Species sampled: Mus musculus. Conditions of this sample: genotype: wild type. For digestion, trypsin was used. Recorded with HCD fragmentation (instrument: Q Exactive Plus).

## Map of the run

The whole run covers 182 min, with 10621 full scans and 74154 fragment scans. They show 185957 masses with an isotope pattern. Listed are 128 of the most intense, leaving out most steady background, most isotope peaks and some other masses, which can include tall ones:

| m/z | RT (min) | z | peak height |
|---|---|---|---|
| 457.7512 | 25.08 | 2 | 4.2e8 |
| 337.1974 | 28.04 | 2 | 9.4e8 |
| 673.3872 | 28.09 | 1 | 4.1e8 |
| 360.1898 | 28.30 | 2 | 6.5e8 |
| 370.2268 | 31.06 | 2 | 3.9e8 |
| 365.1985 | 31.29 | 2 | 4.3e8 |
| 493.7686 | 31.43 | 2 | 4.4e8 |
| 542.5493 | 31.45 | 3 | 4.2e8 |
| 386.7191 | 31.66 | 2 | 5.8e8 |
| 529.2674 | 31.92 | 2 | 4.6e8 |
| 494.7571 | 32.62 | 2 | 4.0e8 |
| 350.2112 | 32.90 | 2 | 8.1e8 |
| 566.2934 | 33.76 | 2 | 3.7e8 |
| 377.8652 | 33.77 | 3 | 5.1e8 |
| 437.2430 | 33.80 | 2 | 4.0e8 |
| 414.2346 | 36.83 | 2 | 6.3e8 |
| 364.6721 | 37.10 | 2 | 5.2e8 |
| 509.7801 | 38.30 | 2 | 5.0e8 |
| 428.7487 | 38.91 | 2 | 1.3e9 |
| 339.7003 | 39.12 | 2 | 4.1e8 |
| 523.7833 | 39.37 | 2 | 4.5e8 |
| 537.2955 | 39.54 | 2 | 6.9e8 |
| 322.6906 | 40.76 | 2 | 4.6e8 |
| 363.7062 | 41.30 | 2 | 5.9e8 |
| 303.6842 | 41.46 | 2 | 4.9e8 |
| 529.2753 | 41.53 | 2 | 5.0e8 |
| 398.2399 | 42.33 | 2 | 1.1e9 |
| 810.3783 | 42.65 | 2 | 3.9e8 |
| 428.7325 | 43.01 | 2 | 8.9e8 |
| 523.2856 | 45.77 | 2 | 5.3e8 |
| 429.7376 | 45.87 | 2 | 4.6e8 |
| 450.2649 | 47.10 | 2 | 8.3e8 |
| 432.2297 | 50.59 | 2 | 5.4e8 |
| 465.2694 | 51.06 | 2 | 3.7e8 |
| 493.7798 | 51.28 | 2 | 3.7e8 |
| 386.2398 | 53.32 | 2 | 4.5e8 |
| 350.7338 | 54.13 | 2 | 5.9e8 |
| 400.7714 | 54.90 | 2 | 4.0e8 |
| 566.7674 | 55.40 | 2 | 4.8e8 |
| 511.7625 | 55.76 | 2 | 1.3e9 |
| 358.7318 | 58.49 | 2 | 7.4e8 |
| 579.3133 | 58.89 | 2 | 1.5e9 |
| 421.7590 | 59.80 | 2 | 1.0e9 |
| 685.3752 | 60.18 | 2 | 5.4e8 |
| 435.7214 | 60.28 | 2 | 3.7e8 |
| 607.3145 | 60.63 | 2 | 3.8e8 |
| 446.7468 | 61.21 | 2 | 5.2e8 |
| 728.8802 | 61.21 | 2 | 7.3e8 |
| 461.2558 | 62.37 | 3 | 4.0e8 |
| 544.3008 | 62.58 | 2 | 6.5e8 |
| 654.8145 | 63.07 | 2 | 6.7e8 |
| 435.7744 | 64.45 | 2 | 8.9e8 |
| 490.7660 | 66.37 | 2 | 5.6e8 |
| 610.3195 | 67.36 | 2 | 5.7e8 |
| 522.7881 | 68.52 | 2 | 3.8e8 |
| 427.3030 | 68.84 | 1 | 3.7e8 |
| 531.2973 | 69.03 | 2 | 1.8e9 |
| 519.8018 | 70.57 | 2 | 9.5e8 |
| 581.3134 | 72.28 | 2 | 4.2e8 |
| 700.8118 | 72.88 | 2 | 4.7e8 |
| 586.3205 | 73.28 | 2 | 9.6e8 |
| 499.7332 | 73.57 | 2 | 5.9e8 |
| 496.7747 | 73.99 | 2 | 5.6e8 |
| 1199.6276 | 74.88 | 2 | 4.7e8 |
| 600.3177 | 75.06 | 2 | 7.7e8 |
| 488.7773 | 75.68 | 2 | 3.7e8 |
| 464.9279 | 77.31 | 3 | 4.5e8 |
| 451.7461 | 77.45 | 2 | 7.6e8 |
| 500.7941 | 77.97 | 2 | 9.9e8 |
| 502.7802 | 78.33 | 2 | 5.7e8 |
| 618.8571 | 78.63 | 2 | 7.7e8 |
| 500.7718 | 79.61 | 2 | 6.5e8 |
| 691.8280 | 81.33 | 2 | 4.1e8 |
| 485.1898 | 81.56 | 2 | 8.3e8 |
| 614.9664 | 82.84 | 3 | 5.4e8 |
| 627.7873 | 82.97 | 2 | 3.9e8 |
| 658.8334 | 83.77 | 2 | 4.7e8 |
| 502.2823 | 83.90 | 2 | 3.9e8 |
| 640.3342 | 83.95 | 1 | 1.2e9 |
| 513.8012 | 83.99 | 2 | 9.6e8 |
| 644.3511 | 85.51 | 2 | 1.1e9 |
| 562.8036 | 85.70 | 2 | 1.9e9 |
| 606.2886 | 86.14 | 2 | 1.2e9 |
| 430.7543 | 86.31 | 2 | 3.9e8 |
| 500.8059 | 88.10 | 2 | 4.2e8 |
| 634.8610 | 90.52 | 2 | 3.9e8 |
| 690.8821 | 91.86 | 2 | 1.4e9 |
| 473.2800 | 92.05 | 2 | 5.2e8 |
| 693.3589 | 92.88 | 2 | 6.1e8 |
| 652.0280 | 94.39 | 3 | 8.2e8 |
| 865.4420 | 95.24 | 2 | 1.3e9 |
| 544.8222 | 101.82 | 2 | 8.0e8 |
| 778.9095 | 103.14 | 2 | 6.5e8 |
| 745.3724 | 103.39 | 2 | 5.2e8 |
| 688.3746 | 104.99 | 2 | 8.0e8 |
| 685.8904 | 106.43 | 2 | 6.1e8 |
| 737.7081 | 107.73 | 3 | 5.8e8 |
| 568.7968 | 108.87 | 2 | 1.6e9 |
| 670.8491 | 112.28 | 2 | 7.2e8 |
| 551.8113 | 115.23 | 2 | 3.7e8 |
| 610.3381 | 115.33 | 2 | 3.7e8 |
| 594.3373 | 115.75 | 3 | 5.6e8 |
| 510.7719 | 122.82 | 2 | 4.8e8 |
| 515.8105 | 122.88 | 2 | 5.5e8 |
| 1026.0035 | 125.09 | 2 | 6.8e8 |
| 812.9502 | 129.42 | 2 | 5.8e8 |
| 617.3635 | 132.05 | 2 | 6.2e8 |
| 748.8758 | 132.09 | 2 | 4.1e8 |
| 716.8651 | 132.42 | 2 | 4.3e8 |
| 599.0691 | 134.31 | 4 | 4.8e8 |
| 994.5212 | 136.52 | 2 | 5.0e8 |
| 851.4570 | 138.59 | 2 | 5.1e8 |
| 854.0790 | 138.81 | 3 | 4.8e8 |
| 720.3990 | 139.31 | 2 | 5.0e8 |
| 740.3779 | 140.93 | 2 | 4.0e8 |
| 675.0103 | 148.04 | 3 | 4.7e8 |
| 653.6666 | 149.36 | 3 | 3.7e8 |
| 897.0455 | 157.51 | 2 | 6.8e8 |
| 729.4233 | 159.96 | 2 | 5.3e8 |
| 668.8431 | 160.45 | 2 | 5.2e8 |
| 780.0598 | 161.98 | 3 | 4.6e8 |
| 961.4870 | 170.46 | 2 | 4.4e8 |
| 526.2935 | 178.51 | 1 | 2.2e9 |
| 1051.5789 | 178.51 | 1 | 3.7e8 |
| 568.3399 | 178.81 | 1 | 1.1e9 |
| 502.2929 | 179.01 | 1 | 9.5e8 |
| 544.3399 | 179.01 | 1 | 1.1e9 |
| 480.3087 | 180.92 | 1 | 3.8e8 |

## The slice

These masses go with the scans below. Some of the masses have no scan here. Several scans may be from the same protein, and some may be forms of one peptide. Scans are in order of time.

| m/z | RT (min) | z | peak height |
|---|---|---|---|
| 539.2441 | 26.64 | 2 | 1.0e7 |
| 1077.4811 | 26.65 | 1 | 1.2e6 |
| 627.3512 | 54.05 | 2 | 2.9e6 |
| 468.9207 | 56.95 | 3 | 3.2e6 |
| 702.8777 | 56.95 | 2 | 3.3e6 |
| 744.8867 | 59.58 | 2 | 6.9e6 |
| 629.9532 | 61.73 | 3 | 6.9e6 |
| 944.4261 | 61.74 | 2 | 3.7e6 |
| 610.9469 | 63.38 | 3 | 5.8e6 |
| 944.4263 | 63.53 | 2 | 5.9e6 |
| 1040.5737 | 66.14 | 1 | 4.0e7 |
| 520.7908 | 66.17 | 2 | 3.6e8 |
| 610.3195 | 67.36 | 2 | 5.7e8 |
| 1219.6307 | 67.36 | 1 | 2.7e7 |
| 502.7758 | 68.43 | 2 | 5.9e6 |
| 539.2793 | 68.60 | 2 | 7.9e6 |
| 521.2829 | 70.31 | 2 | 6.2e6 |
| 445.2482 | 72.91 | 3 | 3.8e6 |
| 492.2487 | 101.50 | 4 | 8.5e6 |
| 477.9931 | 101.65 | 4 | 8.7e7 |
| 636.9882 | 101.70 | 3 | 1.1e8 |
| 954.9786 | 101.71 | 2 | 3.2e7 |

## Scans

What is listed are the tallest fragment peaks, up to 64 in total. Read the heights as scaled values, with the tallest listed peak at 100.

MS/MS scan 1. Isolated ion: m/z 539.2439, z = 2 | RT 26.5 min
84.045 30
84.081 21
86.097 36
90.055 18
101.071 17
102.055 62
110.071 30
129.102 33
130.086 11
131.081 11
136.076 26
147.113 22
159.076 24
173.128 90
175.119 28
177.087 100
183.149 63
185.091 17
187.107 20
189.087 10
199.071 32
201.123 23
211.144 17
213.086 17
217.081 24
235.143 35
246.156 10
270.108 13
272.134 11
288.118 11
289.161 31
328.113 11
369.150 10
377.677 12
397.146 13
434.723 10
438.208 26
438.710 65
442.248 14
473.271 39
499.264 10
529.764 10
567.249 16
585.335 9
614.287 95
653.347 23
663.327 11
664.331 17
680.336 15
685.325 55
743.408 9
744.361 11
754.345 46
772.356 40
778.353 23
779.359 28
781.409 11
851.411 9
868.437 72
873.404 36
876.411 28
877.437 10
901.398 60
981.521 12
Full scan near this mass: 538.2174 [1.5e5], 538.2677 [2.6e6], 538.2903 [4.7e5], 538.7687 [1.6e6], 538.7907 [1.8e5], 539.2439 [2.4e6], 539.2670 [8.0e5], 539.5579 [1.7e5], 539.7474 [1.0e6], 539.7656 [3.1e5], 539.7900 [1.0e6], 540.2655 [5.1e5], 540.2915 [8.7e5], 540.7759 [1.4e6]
Rank 1: RDVAGDASESA (high)
Source protein: Sodium/potassium-transporting ATPase subunit alpha-3 (Atp1a3, Q6PIC6)
Assignments:
84.045 30 immonium E-H2O
84.081 21 ?
86.097 36 ?
90.055 18 y1
101.071 17 ?
102.055 62 immonium E
110.071 30 ?
129.102 33 ?
130.086 11 ?
131.081 11 ?
136.076 26 ?
147.113 22 ?
159.076 24 y2-H2O
173.128 90 ?
175.119 28 ?
177.087 100 y2
183.149 63 ?
185.091 17 ?
187.107 20 ?
189.087 10 ?
199.071 32 ?
201.123 23 ?
211.144 17 ?
213.086 17 ?
217.081 24 ?
235.143 35 ?
246.156 10 ?
270.108 13 ?
272.134 11 b2
288.118 11 y3-H2O
289.161 31 ?
328.113 11 ?
369.150 10 ?
377.677 12 b8-H2O^2+
397.146 13 ?
434.723 10 ?
438.208 26 ?
438.710 65 ?
442.248 14 ?
473.271 39 ?
499.264 10 b5
529.764 10 ?
567.249 16 ?
585.335 9 ?
614.287 95 b6
653.347 23 ?
663.327 11 ?
664.331 17 ?
680.336 15 ?
685.325 55 b7
743.408 9 ?
744.361 11 a8
754.345 46 b8-H2O
772.356 40 b8
778.353 23 ?
779.359 28 ?
781.409 11 ?
851.411 9 ?
868.437 72 ?
873.404 36 a9
876.411 28 ?
877.437 10 ?
901.398 60 b9
981.521 12 ?

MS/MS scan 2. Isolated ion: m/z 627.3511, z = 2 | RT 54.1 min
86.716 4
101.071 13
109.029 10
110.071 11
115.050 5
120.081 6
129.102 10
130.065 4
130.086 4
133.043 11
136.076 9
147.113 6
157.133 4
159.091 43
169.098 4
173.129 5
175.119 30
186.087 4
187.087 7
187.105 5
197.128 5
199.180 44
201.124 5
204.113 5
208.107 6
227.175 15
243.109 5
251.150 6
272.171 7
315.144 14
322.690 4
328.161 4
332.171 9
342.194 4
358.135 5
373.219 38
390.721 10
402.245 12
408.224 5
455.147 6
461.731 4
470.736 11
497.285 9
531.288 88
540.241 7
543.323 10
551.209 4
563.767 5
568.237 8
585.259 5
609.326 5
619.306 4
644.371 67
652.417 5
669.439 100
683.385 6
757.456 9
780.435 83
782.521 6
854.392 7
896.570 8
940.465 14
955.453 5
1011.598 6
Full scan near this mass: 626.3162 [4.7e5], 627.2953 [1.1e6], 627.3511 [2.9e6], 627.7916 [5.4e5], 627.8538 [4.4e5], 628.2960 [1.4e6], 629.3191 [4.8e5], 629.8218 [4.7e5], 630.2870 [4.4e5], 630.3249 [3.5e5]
Rank 1: GGQDNIPVLK[+57.0215]R (medium)
Source protein: Sodium/potassium-transporting ATPase subunit alpha-3 (Atp1a3, Q6PIC6), if the peptide is right
Assignments:
86.716 4 ?
101.071 13 immonium Q
109.029 10 ?
110.071 11 ?
115.050 5 b2
120.081 6 ?
129.102 10 ?
130.065 4 ?
130.086 4 ?
133.043 11 ?
136.076 9 ?
147.113 6 ?
157.133 4 ?
159.091 43 ?
169.098 4 ?
173.129 5 ?
175.119 30 y1
186.087 4 ?
187.087 7 ?
187.105 5 ?
197.128 5 ?
199.180 44 ?
201.124 5 ?
204.113 5 ?
208.107 6 ?
227.175 15 ?
243.109 5 b3
251.150 6 ?
272.171 7 ?
315.144 14 ?
322.690 4 ?
328.161 4 ?
332.171 9 ?
342.194 4 ?
358.135 5 b4
373.219 38 ?
390.721 10 ?
402.245 12 ?
408.224 5 ?
455.147 6 b5-NH3
461.731 4 ?
470.736 11 ?
497.285 9 ?
531.288 88 b10-H2O^2+
540.241 7 ?
543.323 10 ?
551.209 4 ?
563.767 5 ?
568.237 8 b6-NH3
585.259 5 b6
609.326 5 ?
619.306 4 ?
644.371 67 ?
652.417 5 y5-NH3
669.439 100 y5
683.385 6 ?
757.456 9 ?
780.435 83 ?
782.521 6 y6
854.392 7 ?
896.570 8 y7
940.465 14 ?
955.453 5 ?
1011.598 6 y8

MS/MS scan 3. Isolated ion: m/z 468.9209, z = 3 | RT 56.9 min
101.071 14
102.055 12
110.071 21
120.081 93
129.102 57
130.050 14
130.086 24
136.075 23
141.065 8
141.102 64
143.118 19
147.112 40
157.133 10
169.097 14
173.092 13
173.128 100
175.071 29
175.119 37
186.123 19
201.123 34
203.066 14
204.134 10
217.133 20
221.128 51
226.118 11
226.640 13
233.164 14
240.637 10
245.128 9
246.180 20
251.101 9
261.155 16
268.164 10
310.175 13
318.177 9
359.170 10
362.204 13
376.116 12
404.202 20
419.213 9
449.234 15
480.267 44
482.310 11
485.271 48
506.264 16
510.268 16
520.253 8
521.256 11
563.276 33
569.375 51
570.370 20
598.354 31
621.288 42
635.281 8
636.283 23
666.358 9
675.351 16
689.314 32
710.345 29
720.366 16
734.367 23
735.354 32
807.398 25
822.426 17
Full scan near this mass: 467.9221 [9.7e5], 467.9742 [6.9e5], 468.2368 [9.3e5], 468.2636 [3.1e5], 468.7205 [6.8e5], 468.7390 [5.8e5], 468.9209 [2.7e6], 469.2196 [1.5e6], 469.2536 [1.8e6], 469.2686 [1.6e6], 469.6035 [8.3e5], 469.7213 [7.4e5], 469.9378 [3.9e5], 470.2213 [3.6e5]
Rank 1: [+57.0215]-KVAEIPFNSTNK (medium); else K[+57.0215]VAEIPFNSTNK (very low)
The peaks do not settle the modification site.
Source protein: Sodium/potassium-transporting ATPase subunit alpha-3 (Atp1a3, Q6PIC6) (or a close relative)
Assignments for the first candidate:
101.071 14 ?
102.055 12 immonium E
110.071 21 ?
120.081 93 immonium F
129.102 57 y1-H2O
130.050 14 ?
130.086 24 y1-NH3
136.075 23 ?
141.065 8 ?
141.102 64 ?
143.118 19 ?
147.112 40 y1
157.133 10 ?
169.097 14 ?
173.092 13 y3-NH3^2+
173.128 100 ?
175.071 29 ?
175.119 37 ?
186.123 19 b1
201.123 34 ?
203.066 14 ?
204.134 10 ?
217.133 20 ?
221.128 51 ?
226.118 11 ?
226.640 13 ?
233.164 14 ?
240.637 10 ?
245.128 9 ?
246.180 20 ?
251.101 9 ?
261.155 16 y2
268.164 10 b2-NH3
310.175 13 ?
318.177 9 ?
359.170 10 PFN internal
362.204 13 y3
376.116 12 ?
404.202 20 y7^2+
419.213 9 ?
449.234 15 y4
480.267 44 ?
482.310 11 ?
485.271 48 b4
506.264 16 ?
510.268 16 ?
520.253 8 ?
521.256 11 ?
563.276 33 y5
569.375 51 ?
570.370 20 ?
598.354 31 b5
621.288 42 ?
635.281 8 ?
636.283 23 ?
666.358 9 ?
675.351 16 ?
689.314 32 ?
710.345 29 y6
720.366 16 ?
734.367 23 ?
735.354 32 ?
807.398 25 y7
822.426 17 ?

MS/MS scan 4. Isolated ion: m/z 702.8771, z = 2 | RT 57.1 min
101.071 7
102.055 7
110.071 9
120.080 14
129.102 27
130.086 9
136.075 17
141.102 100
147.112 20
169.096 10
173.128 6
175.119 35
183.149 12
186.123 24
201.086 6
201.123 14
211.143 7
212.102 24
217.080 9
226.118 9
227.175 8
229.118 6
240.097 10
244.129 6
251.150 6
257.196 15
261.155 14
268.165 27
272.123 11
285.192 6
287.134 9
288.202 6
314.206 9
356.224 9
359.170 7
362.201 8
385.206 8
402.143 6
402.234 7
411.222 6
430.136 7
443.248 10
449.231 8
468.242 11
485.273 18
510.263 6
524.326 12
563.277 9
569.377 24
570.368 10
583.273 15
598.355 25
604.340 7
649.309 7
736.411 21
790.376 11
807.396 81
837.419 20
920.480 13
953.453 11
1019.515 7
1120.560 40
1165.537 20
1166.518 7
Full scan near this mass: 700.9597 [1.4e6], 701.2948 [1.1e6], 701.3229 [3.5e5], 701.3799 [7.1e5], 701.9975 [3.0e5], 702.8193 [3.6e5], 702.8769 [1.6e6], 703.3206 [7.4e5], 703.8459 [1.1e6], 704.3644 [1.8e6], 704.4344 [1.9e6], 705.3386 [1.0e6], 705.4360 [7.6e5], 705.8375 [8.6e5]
Rank 1: [+57.0215]-KVAEIPFNSTNK (medium); else K[+57.0215]VAEIPFNSTNK (very low)
The peaks do not settle the modification site.
Source protein: Sodium/potassium-transporting ATPase subunit alpha-3 (Atp1a3, Q6PIC6) (or a close relative)
Assignments for the first candidate:
101.071 7 ?
102.055 7 immonium E
110.071 9 ?
120.080 14 immonium F
129.102 27 y1-H2O
130.086 9 y1-NH3
136.075 17 ?
141.102 100 ?
147.112 20 y1
169.096 10 ?
173.128 6 ?
175.119 35 ?
183.149 12 ?
186.123 24 b1
201.086 6 ?
201.123 14 ?
211.143 7 ?
212.102 24 ?
217.080 9 ?
226.118 9 ?
227.175 8 ?
229.118 6 ?
240.097 10 ?
244.129 6 y2-NH3
251.150 6 ?
257.196 15 a2
261.155 14 y2
268.165 27 b2-NH3
272.123 11 ?
285.192 6 b2
287.134 9 ?
288.202 6 ?
314.206 9 ?
356.224 9 b3
359.170 7 PFN internal
362.201 8 y3
385.206 8 ?
402.143 6 ?
402.234 7 ?
411.222 6 AEIP internal
430.136 7 ?
443.248 10 ?
449.231 8 y4
468.242 11 b4-NH3
485.273 18 b4
510.263 6 ?
524.326 12 ?
563.277 9 y5
569.377 24 ?
570.368 10 ?
583.273 15 ?
598.355 25 b5
604.340 7 ?
649.309 7 ?
736.411 21 ?
790.376 11 y7-NH3
807.396 81 y7
837.419 20 ?
920.480 13 y8
953.453 11 ?
1019.515 7 ?
1120.560 40 y10
1165.537 20 ?
1166.518 7 ?

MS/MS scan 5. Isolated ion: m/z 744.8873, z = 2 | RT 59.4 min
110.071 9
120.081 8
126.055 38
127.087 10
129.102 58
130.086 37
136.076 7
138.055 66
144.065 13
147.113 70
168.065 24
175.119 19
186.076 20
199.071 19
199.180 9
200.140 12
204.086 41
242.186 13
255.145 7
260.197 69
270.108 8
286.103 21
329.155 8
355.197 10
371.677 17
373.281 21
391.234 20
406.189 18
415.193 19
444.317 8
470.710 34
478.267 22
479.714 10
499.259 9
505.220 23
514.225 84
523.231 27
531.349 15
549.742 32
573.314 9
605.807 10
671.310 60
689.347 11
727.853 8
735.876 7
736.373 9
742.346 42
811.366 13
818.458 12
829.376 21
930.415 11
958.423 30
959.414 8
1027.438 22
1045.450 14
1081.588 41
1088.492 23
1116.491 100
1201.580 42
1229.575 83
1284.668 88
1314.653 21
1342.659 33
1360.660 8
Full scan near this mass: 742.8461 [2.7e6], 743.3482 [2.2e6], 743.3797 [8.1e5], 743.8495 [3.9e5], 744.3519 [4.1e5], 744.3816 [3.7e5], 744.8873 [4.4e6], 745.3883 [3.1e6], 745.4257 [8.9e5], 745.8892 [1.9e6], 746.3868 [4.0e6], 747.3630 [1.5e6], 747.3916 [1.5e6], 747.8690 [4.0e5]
Rank 1: RD[+57.0215]VAGDASESALLK (very low); else [+57.0215]-RDVAGDASESALLK (very low)
The peaks do not settle the modification site.
Source protein: Sodium/potassium-transporting ATPase subunit alpha-3 (Atp1a3, Q6PIC6), if the peptide is right
Assignments for the first candidate:
110.071 9 ?
120.081 8 ?
126.055 38 ?
127.087 10 ?
129.102 58 y1-H2O
130.086 37 y1-NH3
136.076 7 ?
138.055 66 ?
144.065 13 ?
147.113 70 y1
168.065 24 ?
175.119 19 ?
186.076 20 ?
199.071 19 ?
199.180 9 ?
200.140 12 ?
204.086 41 ?
242.186 13 y2-H2O
255.145 7 ?
260.197 69 y2
270.108 8 ?
286.103 21 ?
329.155 8 b2
355.197 10 ?
371.677 17 b7^2+
373.281 21 y3
391.234 20 ?
406.189 18 b8-H2O^2+
415.193 19 b8^2+
444.317 8 y4
470.710 34 b9-H2O^2+
478.267 22 ?
479.714 10 b9^2+
499.259 9 b4
505.220 23 ?
514.225 84 b10-H2O^2+
523.231 27 b10^2+
531.349 15 y5
549.742 32 b11-H2O^2+
573.314 9 ?
605.807 10 ?
671.310 60 b6
689.347 11 ?
727.853 8 ?
735.876 7 p-H2O^2+
736.373 9 p-NH3^2+
742.346 42 b7
811.366 13 b8-H2O
818.458 12 y8
829.376 21 b8
930.415 11 ?
958.423 30 b9
959.414 8 ?
1027.438 22 b10-H2O
1045.450 14 b10
1081.588 41 ?
1088.492 23 a11
1116.491 100 b11
1201.580 42 a12
1229.575 83 b12
1284.668 88 ?
1314.653 21 y13-H2O
1342.659 33 b13
1360.660 8 ?

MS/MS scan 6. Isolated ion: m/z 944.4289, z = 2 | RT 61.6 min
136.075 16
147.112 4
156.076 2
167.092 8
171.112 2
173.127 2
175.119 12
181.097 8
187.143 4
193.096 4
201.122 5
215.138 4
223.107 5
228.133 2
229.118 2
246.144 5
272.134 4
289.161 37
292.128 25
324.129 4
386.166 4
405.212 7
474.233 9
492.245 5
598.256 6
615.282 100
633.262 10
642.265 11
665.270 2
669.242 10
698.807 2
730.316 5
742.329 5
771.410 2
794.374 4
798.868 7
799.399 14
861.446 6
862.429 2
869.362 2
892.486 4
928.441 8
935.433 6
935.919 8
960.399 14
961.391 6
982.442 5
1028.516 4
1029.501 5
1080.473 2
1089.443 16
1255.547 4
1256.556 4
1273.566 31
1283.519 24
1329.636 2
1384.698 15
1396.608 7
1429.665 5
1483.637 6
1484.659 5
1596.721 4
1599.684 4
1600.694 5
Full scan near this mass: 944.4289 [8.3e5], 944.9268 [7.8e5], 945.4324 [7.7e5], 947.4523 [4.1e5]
Rank 1: YQLSIH[+57.0215]ETEDPNDNR (fairly high)
Source protein: Sodium/potassium-transporting ATPase subunit alpha-3 (Atp1a3, Q6PIC6)
Assignments:
136.075 16 immonium Y
147.112 4 ?
156.076 2 ?
167.092 8 ?
171.112 2 ?
173.127 2 LS-CO internal
175.119 12 y1
181.097 8 ?
187.143 4 ?
193.096 4 ?
201.122 5 LS internal
215.138 4 ?
223.107 5 ?
228.133 2 ?
229.118 2 ?
246.144 5 ?
272.134 4 y2-NH3
289.161 37 y2
292.128 25 b2
324.129 4 H[+57.0215]E internal
386.166 4 ?
405.212 7 b3
474.233 9 b4-H2O
492.245 5 b4
598.256 6 y5-NH3
615.282 100 y5
633.262 10 y10-H2O^2+
642.265 11 y10^2+
665.270 2 ?
669.242 10 ?
698.807 2 y11^2+
730.316 5 y6
742.329 5 y12^2+
771.410 2 a6
794.374 4 ?
798.868 7 y13^2+
799.399 14 b6
861.446 6 ?
862.429 2 ?
869.362 2 ?
892.486 4 ?
928.441 8 b7
935.433 6 ?
935.919 8 p-NH3^2+
960.399 14 y8
961.391 6 ?
982.442 5 ?
1028.516 4 ?
1029.501 5 b8
1080.473 2 ?
1089.443 16 y9
1255.547 4 b10-H2O
1256.556 4 b10-H2O isotope
1273.566 31 b10
1283.519 24 y10
1329.636 2 ?
1384.698 15 ?
1396.608 7 y11
1429.665 5 ?
1483.637 6 y12
1484.659 5 b12
1596.721 4 y13
1599.684 4 b13
1600.694 5 b13 isotope

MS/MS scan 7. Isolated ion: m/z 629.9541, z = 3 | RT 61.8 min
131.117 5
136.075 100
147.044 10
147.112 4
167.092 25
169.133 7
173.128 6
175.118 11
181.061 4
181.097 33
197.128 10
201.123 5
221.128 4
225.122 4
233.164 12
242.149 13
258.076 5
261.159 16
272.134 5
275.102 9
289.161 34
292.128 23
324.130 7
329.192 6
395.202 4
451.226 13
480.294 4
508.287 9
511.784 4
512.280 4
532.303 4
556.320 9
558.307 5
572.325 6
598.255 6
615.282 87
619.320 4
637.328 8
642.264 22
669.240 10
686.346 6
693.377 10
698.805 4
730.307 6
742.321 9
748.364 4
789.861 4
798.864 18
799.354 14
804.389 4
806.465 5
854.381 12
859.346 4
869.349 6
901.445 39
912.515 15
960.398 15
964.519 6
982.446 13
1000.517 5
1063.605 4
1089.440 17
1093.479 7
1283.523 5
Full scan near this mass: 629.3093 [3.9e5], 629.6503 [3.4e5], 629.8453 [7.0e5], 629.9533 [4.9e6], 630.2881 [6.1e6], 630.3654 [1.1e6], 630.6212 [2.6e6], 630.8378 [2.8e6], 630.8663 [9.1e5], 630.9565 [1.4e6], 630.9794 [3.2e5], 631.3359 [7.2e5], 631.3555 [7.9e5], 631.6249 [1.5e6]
The same neutral mass as scan 6, at another charge and at about the same time. Shared peaks include scan 6's y6, y8, y9, y10, y10^2+, y11^2+, y12^2+ and y13^2+.
Rank 1: YQLSIH[+57.0215]ETEDPNDNR (fairly high)
Source protein: Sodium/potassium-transporting ATPase subunit alpha-3 (Atp1a3, Q6PIC6)
Assignments:
131.117 5 ?
136.075 100 immonium Y
147.044 10 ?
147.112 4 ?
167.092 25 ?
169.133 7 ?
173.128 6 LS-CO internal
175.118 11 y1
181.061 4 ?
181.097 33 ?
197.128 10 ?
201.123 5 LS internal
221.128 4 ?
225.122 4 ?
233.164 12 ?
242.149 13 QL internal
258.076 5 ?
261.159 16 ?
272.134 5 y2-NH3
275.102 9 b2-NH3
289.161 34 y2
292.128 23 b2
324.130 7 H[+57.0215]E internal
329.192 6 ?
395.202 4 SIH[+57.0215] internal
451.226 13 ?
480.294 4 ?
508.287 9 LSIH[+57.0215] internal
511.784 4 ?
512.280 4 ?
532.303 4 ?
556.320 9 ?
558.307 5 ?
572.325 6 ?
598.255 6 y5-NH3
615.282 87 y5
619.320 4 ?
637.328 8 ?
642.264 22 y10^2+
669.240 10 ?
686.346 6 ?
693.377 10 ?
698.805 4 y11^2+
730.307 6 y6
742.321 9 y12^2+
748.364 4 ?
789.861 4 y13-H2O^2+
798.864 18 y13^2+
799.354 14 ?
804.389 4 ?
806.465 5 ?
854.381 12 y14-NH3^2+
859.346 4 y7
869.349 6 ?
901.445 39 ?
912.515 15 ?
960.398 15 y8
964.519 6 ?
982.446 13 ?
1000.517 5 ?
1063.605 4 ?
1089.440 17 y9
1093.479 7 ?
1283.523 5 y10

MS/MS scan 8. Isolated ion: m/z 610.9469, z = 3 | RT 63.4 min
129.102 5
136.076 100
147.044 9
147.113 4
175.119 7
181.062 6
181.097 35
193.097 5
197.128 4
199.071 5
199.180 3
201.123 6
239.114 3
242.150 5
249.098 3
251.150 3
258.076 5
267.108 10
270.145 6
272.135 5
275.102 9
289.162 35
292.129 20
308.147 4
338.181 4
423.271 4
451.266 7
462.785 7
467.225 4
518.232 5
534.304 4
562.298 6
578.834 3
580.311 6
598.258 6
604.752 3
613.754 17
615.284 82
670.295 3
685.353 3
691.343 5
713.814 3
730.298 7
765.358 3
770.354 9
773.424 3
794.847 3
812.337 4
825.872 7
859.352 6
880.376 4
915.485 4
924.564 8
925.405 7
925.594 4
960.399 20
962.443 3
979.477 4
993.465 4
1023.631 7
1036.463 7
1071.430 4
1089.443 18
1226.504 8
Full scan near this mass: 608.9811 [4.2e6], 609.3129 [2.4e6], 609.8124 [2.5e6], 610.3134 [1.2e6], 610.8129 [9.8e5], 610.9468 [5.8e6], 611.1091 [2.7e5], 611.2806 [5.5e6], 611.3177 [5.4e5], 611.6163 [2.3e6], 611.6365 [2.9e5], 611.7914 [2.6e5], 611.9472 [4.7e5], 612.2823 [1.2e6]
Against scan 7, this peptide measures about 57.02 Da lighter. The peaks in common include that scan's b2, y1, y2, y5, y7, y8 and y9. Shifted by that mass, divided by the ion's charge: that scan's y10 to 1226.504, y10^2+ to 613.754, y11^2+ to 670.295, y12^2+ to 713.814, y13^2+ to 770.354.
Rank 1: YQLSIHETEDPNDNR (high)
Source protein: Sodium/potassium-transporting ATPase subunit alpha-3 (Atp1a3, Q6PIC6)
Assignments:
129.102 5 ?
136.076 100 immonium Y
147.044 9 ?
147.113 4 ?
175.119 7 y1
181.062 6 ?
181.097 35 ?
193.097 5 ?
197.128 4 ?
199.071 5 ?
199.180 3 ?
201.123 6 LS internal
239.114 3 HE-CO internal
242.150 5 QL internal
249.098 3 HE-H2O internal
251.150 3 IH internal
258.076 5 ?
267.108 10 HE internal
270.145 6 ?
272.135 5 y2-NH3
275.102 9 b2-NH3
289.162 35 y2
292.129 20 b2
308.147 4 y5^2+
338.181 4 SIH internal
423.271 4 ?
451.266 7 LSIH internal
462.785 7 ?
467.225 4 SIHE internal
518.232 5 y4
534.304 4 ?
562.298 6 ?
578.834 3 ?
580.311 6 ?
598.258 6 y5-NH3
604.752 3 y10-H2O^2+
613.754 17 y10^2+
615.284 82 y5
670.295 3 y11^2+
685.353 3 ?
691.343 5 ?
713.814 3 y12^2+
730.298 7 ?
765.358 3 ?
770.354 9 y13^2+
773.424 3 ?
794.847 3 ?
812.337 4 ?
825.872 7 y14-NH3^2+
859.352 6 y7
880.376 4 ?
915.485 4 ?
924.564 8 ?
925.405 7 ?
925.594 4 ?
960.399 20 y8
962.443 3 ?
979.477 4 ?
993.465 4 ?
1023.631 7 ?
1036.463 7 ?
1071.430 4 y9-H2O
1089.443 18 y9
1226.504 8 y10

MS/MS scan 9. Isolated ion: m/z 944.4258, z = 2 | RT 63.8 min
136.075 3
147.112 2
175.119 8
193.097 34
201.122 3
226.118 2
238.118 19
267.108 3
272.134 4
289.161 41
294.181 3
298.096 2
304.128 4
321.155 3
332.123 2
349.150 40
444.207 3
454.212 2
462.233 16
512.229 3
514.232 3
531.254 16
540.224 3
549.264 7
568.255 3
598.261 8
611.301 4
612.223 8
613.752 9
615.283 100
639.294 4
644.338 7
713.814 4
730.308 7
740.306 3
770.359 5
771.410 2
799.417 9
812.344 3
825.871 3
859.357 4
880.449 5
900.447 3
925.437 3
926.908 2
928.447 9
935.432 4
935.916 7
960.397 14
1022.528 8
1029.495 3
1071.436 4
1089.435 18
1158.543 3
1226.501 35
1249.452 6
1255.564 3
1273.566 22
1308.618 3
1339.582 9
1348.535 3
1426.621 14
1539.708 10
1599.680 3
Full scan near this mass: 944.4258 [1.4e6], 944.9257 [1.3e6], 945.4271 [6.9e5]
Same neutral mass as scan 7, in a different charge state, but 2 min later. A modification may sit on another residue here, which would move the fragments between the two sites. Shared peaks include that scan's y1, y2, y5, y6, y7, y8 and y9.
Rank 1: [+57.0215]-YQLSIHETEDPNDNR (medium)
Source protein: Sodium/potassium-transporting ATPase subunit alpha-3 (Atp1a3, Q6PIC6), if the peptide is right
Assignments:
136.075 3 immonium Y
147.112 2 ?
175.119 8 y1
193.097 34 a1
201.122 3 LS internal
226.118 2 ?
238.118 19 ?
267.108 3 HE internal
272.134 4 y2-NH3
289.161 41 y2
294.181 3 ?
298.096 2 ?
304.128 4 ?
321.155 3 a2
332.123 2 b2-NH3
349.150 40 b2
444.207 3 ?
454.212 2 ?
462.233 16 b3
512.229 3 ?
514.232 3 ?
531.254 16 b4-H2O
540.224 3 ?
549.264 7 b4
568.255 3 ?
598.261 8 y5-NH3
611.301 4 ?
612.223 8 ?
613.752 9 y10^2+
615.283 100 y5
639.294 4 ?
644.338 7 b5-H2O
713.814 4 y12^2+
730.308 7 y6
740.306 3 ?
770.359 5 y13^2+
771.410 2 a6
799.417 9 b6
812.344 3 ?
825.871 3 y14-NH3^2+
859.357 4 y7
880.449 5 ?
900.447 3 ?
925.437 3 ?
926.908 2 ?
928.447 9 b7
935.432 4 p-H2O^2+
935.916 7 p-NH3^2+
960.397 14 y8
1022.528 8 ?
1029.495 3 b8
1071.436 4 y9-H2O
1089.435 18 y9
1158.543 3 b9
1226.501 35 y10
1249.452 6 ?
1255.564 3 b10-H2O
1273.566 22 b10
1308.618 3 ?
1339.582 9 y11
1348.535 3 ?
1426.621 14 y12
1539.708 10 y13
1599.680 3 b13

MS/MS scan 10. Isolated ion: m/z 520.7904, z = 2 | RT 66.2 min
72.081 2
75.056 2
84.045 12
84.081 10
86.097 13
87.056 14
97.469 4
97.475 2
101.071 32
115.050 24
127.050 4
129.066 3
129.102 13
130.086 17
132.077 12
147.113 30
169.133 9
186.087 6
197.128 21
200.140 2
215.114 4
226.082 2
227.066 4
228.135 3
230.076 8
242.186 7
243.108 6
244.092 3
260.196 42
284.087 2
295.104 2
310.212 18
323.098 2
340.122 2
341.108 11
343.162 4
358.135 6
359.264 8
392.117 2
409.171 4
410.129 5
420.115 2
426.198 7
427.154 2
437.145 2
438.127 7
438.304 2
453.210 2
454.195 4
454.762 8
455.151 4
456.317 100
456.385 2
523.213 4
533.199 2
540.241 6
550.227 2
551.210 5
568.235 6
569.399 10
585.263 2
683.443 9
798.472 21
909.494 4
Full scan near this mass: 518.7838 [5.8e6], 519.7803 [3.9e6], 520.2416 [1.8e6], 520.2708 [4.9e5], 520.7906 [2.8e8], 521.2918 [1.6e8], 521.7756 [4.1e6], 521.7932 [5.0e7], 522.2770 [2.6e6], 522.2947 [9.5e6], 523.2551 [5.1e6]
Rank 1: GGQDNIPVLK (high)
Source protein: Sodium/potassium-transporting ATPase subunit alpha-3 (Atp1a3, Q6PIC6)
Assignments:
72.081 2 immonium V
75.056 2 ?
84.045 12 immonium Q-NH3
84.081 10 immonium K-NH3
86.097 13 immonium L/I
87.056 14 a2
97.469 4 ?
97.475 2 ?
101.071 32 immonium Q
115.050 24 b2
127.050 4 ?
129.066 3 ?
129.102 13 y1-H2O
130.086 17 y1-NH3
132.077 12 ?
147.113 30 y1
169.133 9 PV-CO internal
186.087 6 GQ internal
197.128 21 PV internal
200.140 2 NI-CO internal
215.114 4 a3
226.082 2 b3-NH3
227.066 4 ?
228.135 3 NI internal
230.076 8 DN internal
242.186 7 y2-H2O
243.108 6 b3
244.092 3 QD internal
260.196 42 y2
284.087 2 ?
295.104 2 ?
310.212 18 IPV internal
323.098 2 ?
340.122 2 b4-H2O
341.108 11 b4-NH3
343.162 4 DNI internal
358.135 6 b4
359.264 8 y3
392.117 2 ?
409.171 4 ?
410.129 5 ?
420.115 2 ?
426.198 7 ?
427.154 2 ?
437.145 2 ?
438.127 7 ?
438.304 2 y4-H2O
453.210 2 ?
454.195 4 ?
454.762 8 y8-H2O^2+
455.151 4 b5-NH3
456.317 100 y4
456.385 2 ?
523.213 4 ?
533.199 2 ?
540.241 6 ?
550.227 2 ?
551.210 5 ?
568.235 6 b6-NH3
569.399 10 y5
585.263 2 b6
683.443 9 y6
798.472 21 y7
909.494 4 y8-NH3

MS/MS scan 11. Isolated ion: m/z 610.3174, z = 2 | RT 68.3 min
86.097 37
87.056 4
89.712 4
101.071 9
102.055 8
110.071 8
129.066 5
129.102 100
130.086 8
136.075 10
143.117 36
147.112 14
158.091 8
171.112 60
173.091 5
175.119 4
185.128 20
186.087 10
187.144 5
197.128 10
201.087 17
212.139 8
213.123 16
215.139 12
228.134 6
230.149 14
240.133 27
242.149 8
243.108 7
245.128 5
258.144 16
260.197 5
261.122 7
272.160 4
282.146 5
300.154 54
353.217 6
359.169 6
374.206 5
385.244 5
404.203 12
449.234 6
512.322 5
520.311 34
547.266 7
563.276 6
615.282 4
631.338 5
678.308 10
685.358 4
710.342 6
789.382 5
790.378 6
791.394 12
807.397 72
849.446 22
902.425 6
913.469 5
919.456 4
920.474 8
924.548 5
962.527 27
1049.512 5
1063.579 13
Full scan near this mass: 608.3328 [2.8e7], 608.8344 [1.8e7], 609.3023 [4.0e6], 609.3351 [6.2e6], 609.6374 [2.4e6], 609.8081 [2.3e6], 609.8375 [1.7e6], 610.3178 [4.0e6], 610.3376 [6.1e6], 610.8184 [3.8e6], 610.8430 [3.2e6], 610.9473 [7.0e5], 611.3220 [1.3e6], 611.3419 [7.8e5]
Rank 1: VAEIPFNSTNK (high)
Source protein: Sodium/potassium-transporting ATPase subunit alpha-3 (Atp1a3, Q6PIC6) (or a close relative)
Assignments:
86.097 37 immonium L/I
87.056 4 immonium N
89.712 4 ?
101.071 9 ?
102.055 8 immonium E
110.071 8 ?
129.066 5 ?
129.102 100 y1-H2O
130.086 8 y1-NH3
136.075 10 ?
143.117 36 a2
147.112 14 y1
158.091 8 ?
171.112 60 b2
173.091 5 ?
175.119 4 ?
185.128 20 ?
186.087 10 ?
187.144 5 ?
197.128 10 ?
201.087 17 ?
212.139 8 ?
213.123 16 ?
215.139 12 ?
228.134 6 ?
230.149 14 ?
240.133 27 ?
242.149 8 ?
243.108 7 ?
245.128 5 ?
258.144 16 ?
260.197 5 ?
261.122 7 ?
272.160 4 a3
282.146 5 ?
300.154 54 b3
353.217 6 ?
359.169 6 PFN internal
374.206 5 ?
385.244 5 ?
404.203 12 y7^2+
449.234 6 y4
512.322 5 ?
520.311 34 ?
547.266 7 ?
563.276 6 y5
615.282 4 ?
631.338 5 ?
678.308 10 ?
685.358 4 ?
710.342 6 y6
789.382 5 y7-H2O
790.378 6 y7-NH3
791.394 12 ?
807.397 72 y7
849.446 22 ?
902.425 6 ?
913.469 5 ?
919.456 4 ?
920.474 8 y8
924.548 5 ?
962.527 27 ?
1049.512 5 ?
1063.579 13 ?

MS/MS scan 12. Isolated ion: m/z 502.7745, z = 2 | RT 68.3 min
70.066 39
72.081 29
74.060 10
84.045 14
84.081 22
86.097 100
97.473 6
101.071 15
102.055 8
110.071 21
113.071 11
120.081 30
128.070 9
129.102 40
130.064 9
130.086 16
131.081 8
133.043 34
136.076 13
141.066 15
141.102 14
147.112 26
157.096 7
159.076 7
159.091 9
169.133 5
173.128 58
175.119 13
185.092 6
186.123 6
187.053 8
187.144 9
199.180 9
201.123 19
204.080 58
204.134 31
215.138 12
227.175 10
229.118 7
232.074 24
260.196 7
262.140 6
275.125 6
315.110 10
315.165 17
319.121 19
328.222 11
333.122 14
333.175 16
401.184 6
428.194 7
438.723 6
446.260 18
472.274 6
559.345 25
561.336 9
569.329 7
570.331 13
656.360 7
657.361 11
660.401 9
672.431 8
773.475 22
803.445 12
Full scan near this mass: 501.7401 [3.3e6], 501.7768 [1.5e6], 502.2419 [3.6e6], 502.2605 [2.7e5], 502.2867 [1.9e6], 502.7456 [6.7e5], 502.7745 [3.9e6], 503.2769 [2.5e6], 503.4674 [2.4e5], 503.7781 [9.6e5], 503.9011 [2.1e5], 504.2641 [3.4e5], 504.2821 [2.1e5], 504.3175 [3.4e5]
Rank 1: C[+57.0215]ATILLQ[+0.9840]GK (high)
Source protein: Sodium/potassium-transporting ATPase subunit alpha-3 (Atp1a3, Q6PIC6)
Assignments:
70.066 39 ?
72.081 29 ?
74.060 10 immonium T
84.045 14 ?
84.081 22 immonium K-NH3
86.097 100 immonium L/I
97.473 6 ?
101.071 15 ?
102.055 8 ?
110.071 21 ?
113.071 11 ?
120.081 30 ?
128.070 9 ?
129.102 40 y1-H2O
130.064 9 ?
130.086 16 y1-NH3
131.081 8 ?
133.043 34 a1
136.076 13 ?
141.066 15 ?
141.102 14 ?
147.112 26 y1
157.096 7 ?
159.076 7 ?
159.091 9 ?
169.133 5 ?
173.128 58 ?
175.119 13 ?
185.092 6 ?
186.123 6 y2-H2O
187.053 8 ?
187.144 9 ?
199.180 9 ?
201.123 19 ?
204.080 58 a2
204.134 31 y2
215.138 12 ?
227.175 10 ?
229.118 7 ?
232.074 24 b2
260.196 7 ?
262.140 6 ?
275.125 6 ?
315.110 10 b3-H2O
315.165 17 y3-H2O
319.121 19 ?
328.222 11 TIL internal
333.122 14 b3
333.175 16 y3
401.184 6 ?
428.194 7 b4-H2O
438.723 6 ?
446.260 18 y4
472.274 6 ?
559.345 25 y5
561.336 9 ?
569.329 7 ?
570.331 13 ?
656.360 7 ?
657.361 11 ?
660.401 9 ?
672.431 8 y6
773.475 22 y7
803.445 12 ?

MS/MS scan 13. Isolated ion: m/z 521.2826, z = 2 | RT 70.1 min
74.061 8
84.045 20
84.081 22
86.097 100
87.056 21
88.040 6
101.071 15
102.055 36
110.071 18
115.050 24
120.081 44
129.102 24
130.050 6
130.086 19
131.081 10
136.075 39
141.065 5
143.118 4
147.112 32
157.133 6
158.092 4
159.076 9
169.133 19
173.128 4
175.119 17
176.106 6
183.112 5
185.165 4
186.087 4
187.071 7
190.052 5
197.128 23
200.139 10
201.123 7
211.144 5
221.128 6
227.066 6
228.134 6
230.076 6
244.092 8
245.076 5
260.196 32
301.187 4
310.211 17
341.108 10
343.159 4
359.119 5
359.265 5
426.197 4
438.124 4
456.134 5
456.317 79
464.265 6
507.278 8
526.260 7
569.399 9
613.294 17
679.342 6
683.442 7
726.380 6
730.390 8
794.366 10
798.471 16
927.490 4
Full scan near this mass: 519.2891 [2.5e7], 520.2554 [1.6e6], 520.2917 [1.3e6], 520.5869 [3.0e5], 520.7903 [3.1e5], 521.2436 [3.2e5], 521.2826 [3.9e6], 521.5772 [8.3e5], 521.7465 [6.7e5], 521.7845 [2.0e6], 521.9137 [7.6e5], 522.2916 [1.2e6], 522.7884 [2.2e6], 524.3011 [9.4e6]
Compared with scan 10, the neutral mass is about 0.98 Da heavier. Shared peaks include scan 10's b2, y1, y2, y3, y4, y5, y6 and y7. Shifted by that mass: scan 10's b3 to 244.092, b4 to 359.119.
Rank 1: GGQ[+0.9840]DNIPVLK (high)
Source protein: Sodium/potassium-transporting ATPase subunit alpha-3 (Atp1a3, Q6PIC6)
Assignments:
74.061 8 ?
84.045 20 ?
84.081 22 immonium K-NH3
86.097 100 immonium L/I
87.056 21 a2
88.040 6 immonium D
101.071 15 ?
102.055 36 ?
110.071 18 ?
115.050 24 b2
120.081 44 ?
129.102 24 y1-H2O
130.050 6 ?
130.086 19 y1-NH3
131.081 10 ?
136.075 39 ?
141.065 5 ?
143.118 4 ?
147.112 32 y1
157.133 6 ?
158.092 4 ?
159.076 9 GQ[+0.9840]-CO internal
169.133 19 PV-CO internal
173.128 4 ?
175.119 17 ?
176.106 6 ?
183.112 5 ?
185.165 4 ?
186.087 4 ?
187.071 7 GQ[+0.9840] internal
190.052 5 ?
197.128 23 PV internal
200.139 10 NI-CO internal
201.123 7 ?
211.144 5 IP internal
221.128 6 ?
227.066 6 b3-NH3
228.134 6 NI internal
230.076 6 DN internal
244.092 8 b3
245.076 5 Q[+0.9840]D internal
260.196 32 y2
301.187 4 ?
310.211 17 IPV internal
341.108 10 b4-H2O
343.159 4 DNI internal
359.119 5 b4
359.265 5 y3
426.197 4 ?
438.124 4 ?
456.134 5 b5-NH3
456.317 79 y4
464.265 6 y8^2+
507.278 8 ?
526.260 7 ?
569.399 9 y5
613.294 17 ?
679.342 6 ?
683.442 7 y6
726.380 6 ?
730.390 8 ?
794.366 10 ?
798.471 16 y7
927.490 4 ?

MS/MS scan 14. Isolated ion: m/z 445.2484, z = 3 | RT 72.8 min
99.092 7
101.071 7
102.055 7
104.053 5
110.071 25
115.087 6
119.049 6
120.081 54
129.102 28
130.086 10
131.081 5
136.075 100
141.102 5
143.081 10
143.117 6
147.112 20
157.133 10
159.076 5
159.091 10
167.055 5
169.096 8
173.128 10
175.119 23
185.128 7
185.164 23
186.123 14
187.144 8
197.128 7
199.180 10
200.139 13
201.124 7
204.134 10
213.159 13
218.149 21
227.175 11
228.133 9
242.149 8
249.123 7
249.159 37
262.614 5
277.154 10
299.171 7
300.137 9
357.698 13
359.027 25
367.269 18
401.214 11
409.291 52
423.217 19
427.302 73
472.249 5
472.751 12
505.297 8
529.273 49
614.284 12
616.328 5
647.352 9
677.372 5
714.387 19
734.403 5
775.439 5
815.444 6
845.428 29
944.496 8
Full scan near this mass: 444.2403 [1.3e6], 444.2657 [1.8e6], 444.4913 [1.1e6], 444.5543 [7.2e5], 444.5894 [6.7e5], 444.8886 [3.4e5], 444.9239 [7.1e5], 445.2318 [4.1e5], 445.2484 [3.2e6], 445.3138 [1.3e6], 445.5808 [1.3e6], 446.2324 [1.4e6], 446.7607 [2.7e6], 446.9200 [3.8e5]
Rank 1: YLLVMK[+57.0215]GAPER (medium)
Source protein: Sodium/potassium-transporting ATPase subunit alpha-3 (Atp1a3, Q6PIC6), if the peptide is right
Assignments:
99.092 7 ?
101.071 7 ?
102.055 7 immonium E
104.053 5 immonium M
110.071 25 ?
115.087 6 ?
119.049 6 ?
120.081 54 ?
129.102 28 ?
130.086 10 ?
131.081 5 ?
136.075 100 immonium Y
141.102 5 ?
143.081 10 ?
143.117 6 ?
147.112 20 ?
157.133 10 ?
159.076 5 ?
159.091 10 ?
167.055 5 ?
169.096 8 ?
173.128 10 ?
175.119 23 y1
185.128 7 ?
185.164 23 ?
186.123 14 ?
187.144 8 ?
197.128 7 ?
199.180 10 ?
200.139 13 ?
201.124 7 ?
204.134 10 ?
213.159 13 ?
218.149 21 ?
227.175 11 ?
228.133 9 ?
242.149 8 ?
249.123 7 ?
249.159 37 a2
262.614 5 ?
277.154 10 b2
299.171 7 ?
300.137 9 ?
357.698 13 y6^2+
359.027 25 ?
367.269 18 ?
401.214 11 y3
409.291 52 ?
423.217 19 y7^2+
427.302 73 ?
472.249 5 y4
472.751 12 y8^2+
505.297 8 ?
529.273 49 y5
614.284 12 ?
616.328 5 ?
647.352 9 ?
677.372 5 ?
714.387 19 y6
734.403 5 ?
775.439 5 ?
815.444 6 ?
845.428 29 y7
944.496 8 y8

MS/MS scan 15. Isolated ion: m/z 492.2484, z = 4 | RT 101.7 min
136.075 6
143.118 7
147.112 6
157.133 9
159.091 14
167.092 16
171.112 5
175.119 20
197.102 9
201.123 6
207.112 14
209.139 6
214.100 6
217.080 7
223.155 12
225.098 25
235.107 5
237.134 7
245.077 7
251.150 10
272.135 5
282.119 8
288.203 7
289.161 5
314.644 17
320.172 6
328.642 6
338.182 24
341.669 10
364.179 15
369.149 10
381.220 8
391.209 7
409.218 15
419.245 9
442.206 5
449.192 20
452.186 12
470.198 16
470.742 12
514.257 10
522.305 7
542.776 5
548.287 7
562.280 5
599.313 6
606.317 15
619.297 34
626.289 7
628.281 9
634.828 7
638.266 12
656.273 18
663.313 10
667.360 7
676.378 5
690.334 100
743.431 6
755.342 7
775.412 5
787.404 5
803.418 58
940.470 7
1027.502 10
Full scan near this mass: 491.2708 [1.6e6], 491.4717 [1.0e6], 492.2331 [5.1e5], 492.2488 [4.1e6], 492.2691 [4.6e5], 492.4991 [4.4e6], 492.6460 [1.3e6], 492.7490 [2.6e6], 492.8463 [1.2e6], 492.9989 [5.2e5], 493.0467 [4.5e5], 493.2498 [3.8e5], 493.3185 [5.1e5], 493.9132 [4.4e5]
Rank 1: [+57.0215]-SSHTWVALSHIAGLC[+57.0215]NR (low); else SSH[+57.0215]TWVALSHIAGLC[+57.0215]NR (very low)
The peaks do not settle the modification site.
Source protein: Sodium/potassium-transporting ATPase subunit alpha-3 (Atp1a3, Q6PIC6), if the peptide is right
Assignments for the first candidate:
136.075 6 ?
143.118 7 VA-CO internal
147.112 6 ?
157.133 9 ?
159.091 14 immonium W
167.092 16 ?
171.112 5 VA internal
175.119 20 y1
197.102 9 ?
201.123 6 LS internal
207.112 14 ?
209.139 6 ?
214.100 6 ?
217.080 7 ?
223.155 12 HI-CO internal
225.098 25 y3^2+
235.107 5 ?
237.134 7 ?
245.077 7 ?
251.150 10 HI internal
272.135 5 y2-NH3
282.119 8 ?
288.203 7 ?
289.161 5 y2
314.644 17 ?
320.172 6 LSH-H2O internal
328.642 6 b5^2+
338.182 24 LSH internal
341.669 10 ?
364.179 15 ?
369.149 10 b3
381.220 8 ?
391.209 7 ?
409.218 15 ALSH internal
419.245 9 ?
442.206 5 a4
449.192 20 y3
452.186 12 b4-H2O
470.198 16 b4
470.742 12 y8^2+
514.257 10 y9^2+
522.305 7 ?
542.776 5 ?
548.287 7 ?
562.280 5 y4
599.313 6 ?
606.317 15 y11^2+
619.297 34 y5
626.289 7 ?
628.281 9 a5
634.828 7 ?
638.266 12 b5-H2O
656.273 18 b5
663.313 10 ?
667.360 7 ?
676.378 5 ?
690.334 100 y6
743.431 6 ?
755.342 7 b6
775.412 5 ?
787.404 5 ?
803.418 58 y7
940.470 7 y8
1027.502 10 y9

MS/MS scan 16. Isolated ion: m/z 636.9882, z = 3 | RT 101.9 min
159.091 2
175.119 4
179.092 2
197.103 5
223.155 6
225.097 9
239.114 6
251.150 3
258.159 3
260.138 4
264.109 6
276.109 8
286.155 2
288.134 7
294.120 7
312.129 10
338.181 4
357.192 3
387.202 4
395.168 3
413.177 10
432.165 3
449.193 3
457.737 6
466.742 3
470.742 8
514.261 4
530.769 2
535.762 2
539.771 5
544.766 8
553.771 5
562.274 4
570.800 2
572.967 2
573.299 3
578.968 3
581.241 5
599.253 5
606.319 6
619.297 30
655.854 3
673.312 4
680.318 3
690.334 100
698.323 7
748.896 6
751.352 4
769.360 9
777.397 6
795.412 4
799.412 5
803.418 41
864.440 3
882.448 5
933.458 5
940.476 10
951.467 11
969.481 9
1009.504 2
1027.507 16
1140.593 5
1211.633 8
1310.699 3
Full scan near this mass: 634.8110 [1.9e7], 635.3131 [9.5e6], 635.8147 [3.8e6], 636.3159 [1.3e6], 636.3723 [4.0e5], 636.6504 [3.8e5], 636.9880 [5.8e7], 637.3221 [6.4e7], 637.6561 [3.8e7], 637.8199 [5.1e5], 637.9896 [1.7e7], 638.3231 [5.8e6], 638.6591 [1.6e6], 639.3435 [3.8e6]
Rank 1: SSHTWVALSHIAGLC[+57.0215]NR (high)
Source protein: Sodium/potassium-transporting ATPase subunit alpha-3 (Atp1a3, Q6PIC6)
Assignments:
159.091 2 immonium W
175.119 4 y1
179.092 2 ?
197.103 5 ?
223.155 6 HI-CO internal
225.097 9 y3^2+
239.114 6 HT internal
251.150 3 HI internal
258.159 3 WV-CO internal
260.138 4 TW-CO internal
264.109 6 ?
276.109 8 ?
286.155 2 WV internal
288.134 7 TW internal
294.120 7 b3-H2O
312.129 10 b3
338.181 4 LSH internal
357.192 3 WVA internal
387.202 4 TWV internal
395.168 3 b4-H2O
413.177 10 b4
432.165 3 y3-NH3
449.193 3 y3
457.737 6 ?
466.742 3 ?
470.742 8 y8^2+
514.261 4 y9^2+
530.769 2 ?
535.762 2 ?
539.771 5 ?
544.766 8 b10-H2O^2+
553.771 5 b10^2+
562.274 4 y4
570.800 2 y10^2+
572.967 2 ?
573.299 3 ?
578.968 3 y15^3+
581.241 5 b5-H2O
599.253 5 b5
606.319 6 y11^2+
619.297 30 y5
655.854 3 y12^2+
673.312 4 y6-NH3
680.318 3 b6-H2O
690.334 100 y6
698.323 7 b6
748.896 6 y13^2+
751.352 4 b7-H2O
769.360 9 b7
777.397 6 ?
795.412 4 ?
799.412 5 y14^2+
803.418 41 y7
864.440 3 b8-H2O
882.448 5 b8
933.458 5 ?
940.476 10 y8
951.467 11 b9-H2O
969.481 9 b9
1009.504 2 y9-H2O
1027.507 16 y9
1140.593 5 y10
1211.633 8 y11
1310.699 3 y12

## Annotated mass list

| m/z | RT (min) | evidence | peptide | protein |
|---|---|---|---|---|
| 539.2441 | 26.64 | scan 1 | RDVAGDASESA | Atp1a3 |
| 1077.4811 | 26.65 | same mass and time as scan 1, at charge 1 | RDVAGDASESA | Atp1a3 |
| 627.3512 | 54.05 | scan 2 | GGQDNIPVLK[+57.0215]R (uncertain) | Atp1a3, if the peptide is right |
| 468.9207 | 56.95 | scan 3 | [+57.0215]-KVAEIPFNSTNK (site uncertain) | Atp1a3 (or a close relative) |
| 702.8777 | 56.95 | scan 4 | [+57.0215]-KVAEIPFNSTNK (site uncertain) | Atp1a3 (or a close relative) |
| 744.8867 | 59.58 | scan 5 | RD[+57.0215]VAGDASESALLK (only a guess) | Atp1a3, if the peptide is right |
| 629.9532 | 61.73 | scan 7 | YQLSIH[+57.0215]ETEDPNDNR | Atp1a3 |
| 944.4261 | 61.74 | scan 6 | YQLSIH[+57.0215]ETEDPNDNR | Atp1a3 |
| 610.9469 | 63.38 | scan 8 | YQLSIHETEDPNDNR | Atp1a3 |
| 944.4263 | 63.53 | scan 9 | [+57.0215]-YQLSIHETEDPNDNR (uncertain) | Atp1a3, if the peptide is right |
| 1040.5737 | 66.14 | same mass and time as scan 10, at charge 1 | GGQDNIPVLK | Atp1a3 |
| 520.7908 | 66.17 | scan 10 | GGQDNIPVLK | Atp1a3 |
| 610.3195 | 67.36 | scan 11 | VAEIPFNSTNK | Atp1a3 (or a close relative) |
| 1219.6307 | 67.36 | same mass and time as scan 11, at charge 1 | VAEIPFNSTNK | Atp1a3 (or a close relative) |
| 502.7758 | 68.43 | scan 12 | C[+57.0215]ATILLQ[+0.9840]GK | Atp1a3 |
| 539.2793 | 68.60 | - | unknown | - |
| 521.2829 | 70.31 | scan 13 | GGQ[+0.9840]DNIPVLK | Atp1a3 |
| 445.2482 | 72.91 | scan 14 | YLLVMK[+57.0215]GAPER (uncertain) | Atp1a3, if the peptide is right |
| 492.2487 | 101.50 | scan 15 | [+57.0215]-SSHTWVALSHIAGLC[+57.0215]NR (uncertain) | Atp1a3, if the peptide is right |
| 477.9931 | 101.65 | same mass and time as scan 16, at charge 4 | SSHTWVALSHIAGLC[+57.0215]NR | Atp1a3 |
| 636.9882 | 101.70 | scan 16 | SSHTWVALSHIAGLC[+57.0215]NR | Atp1a3 |
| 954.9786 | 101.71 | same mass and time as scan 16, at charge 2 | SSHTWVALSHIAGLC[+57.0215]NR | Atp1a3 |

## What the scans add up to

- Scans 1, 3, 4, 6, 7, 8, 10, 11, 12, 13 and 16: 7 peptides of Sodium/potassium-transporting ATPase subunit alpha-3 (Atp1a3, Q6PIC6). These scans cover residues 404-420, 425-445, 466-492 and 508-516 of its 1013 residues. 2 of the peptides could also come from a close relative. Scans 2, 5, 9, 14 and 15 may belong here too.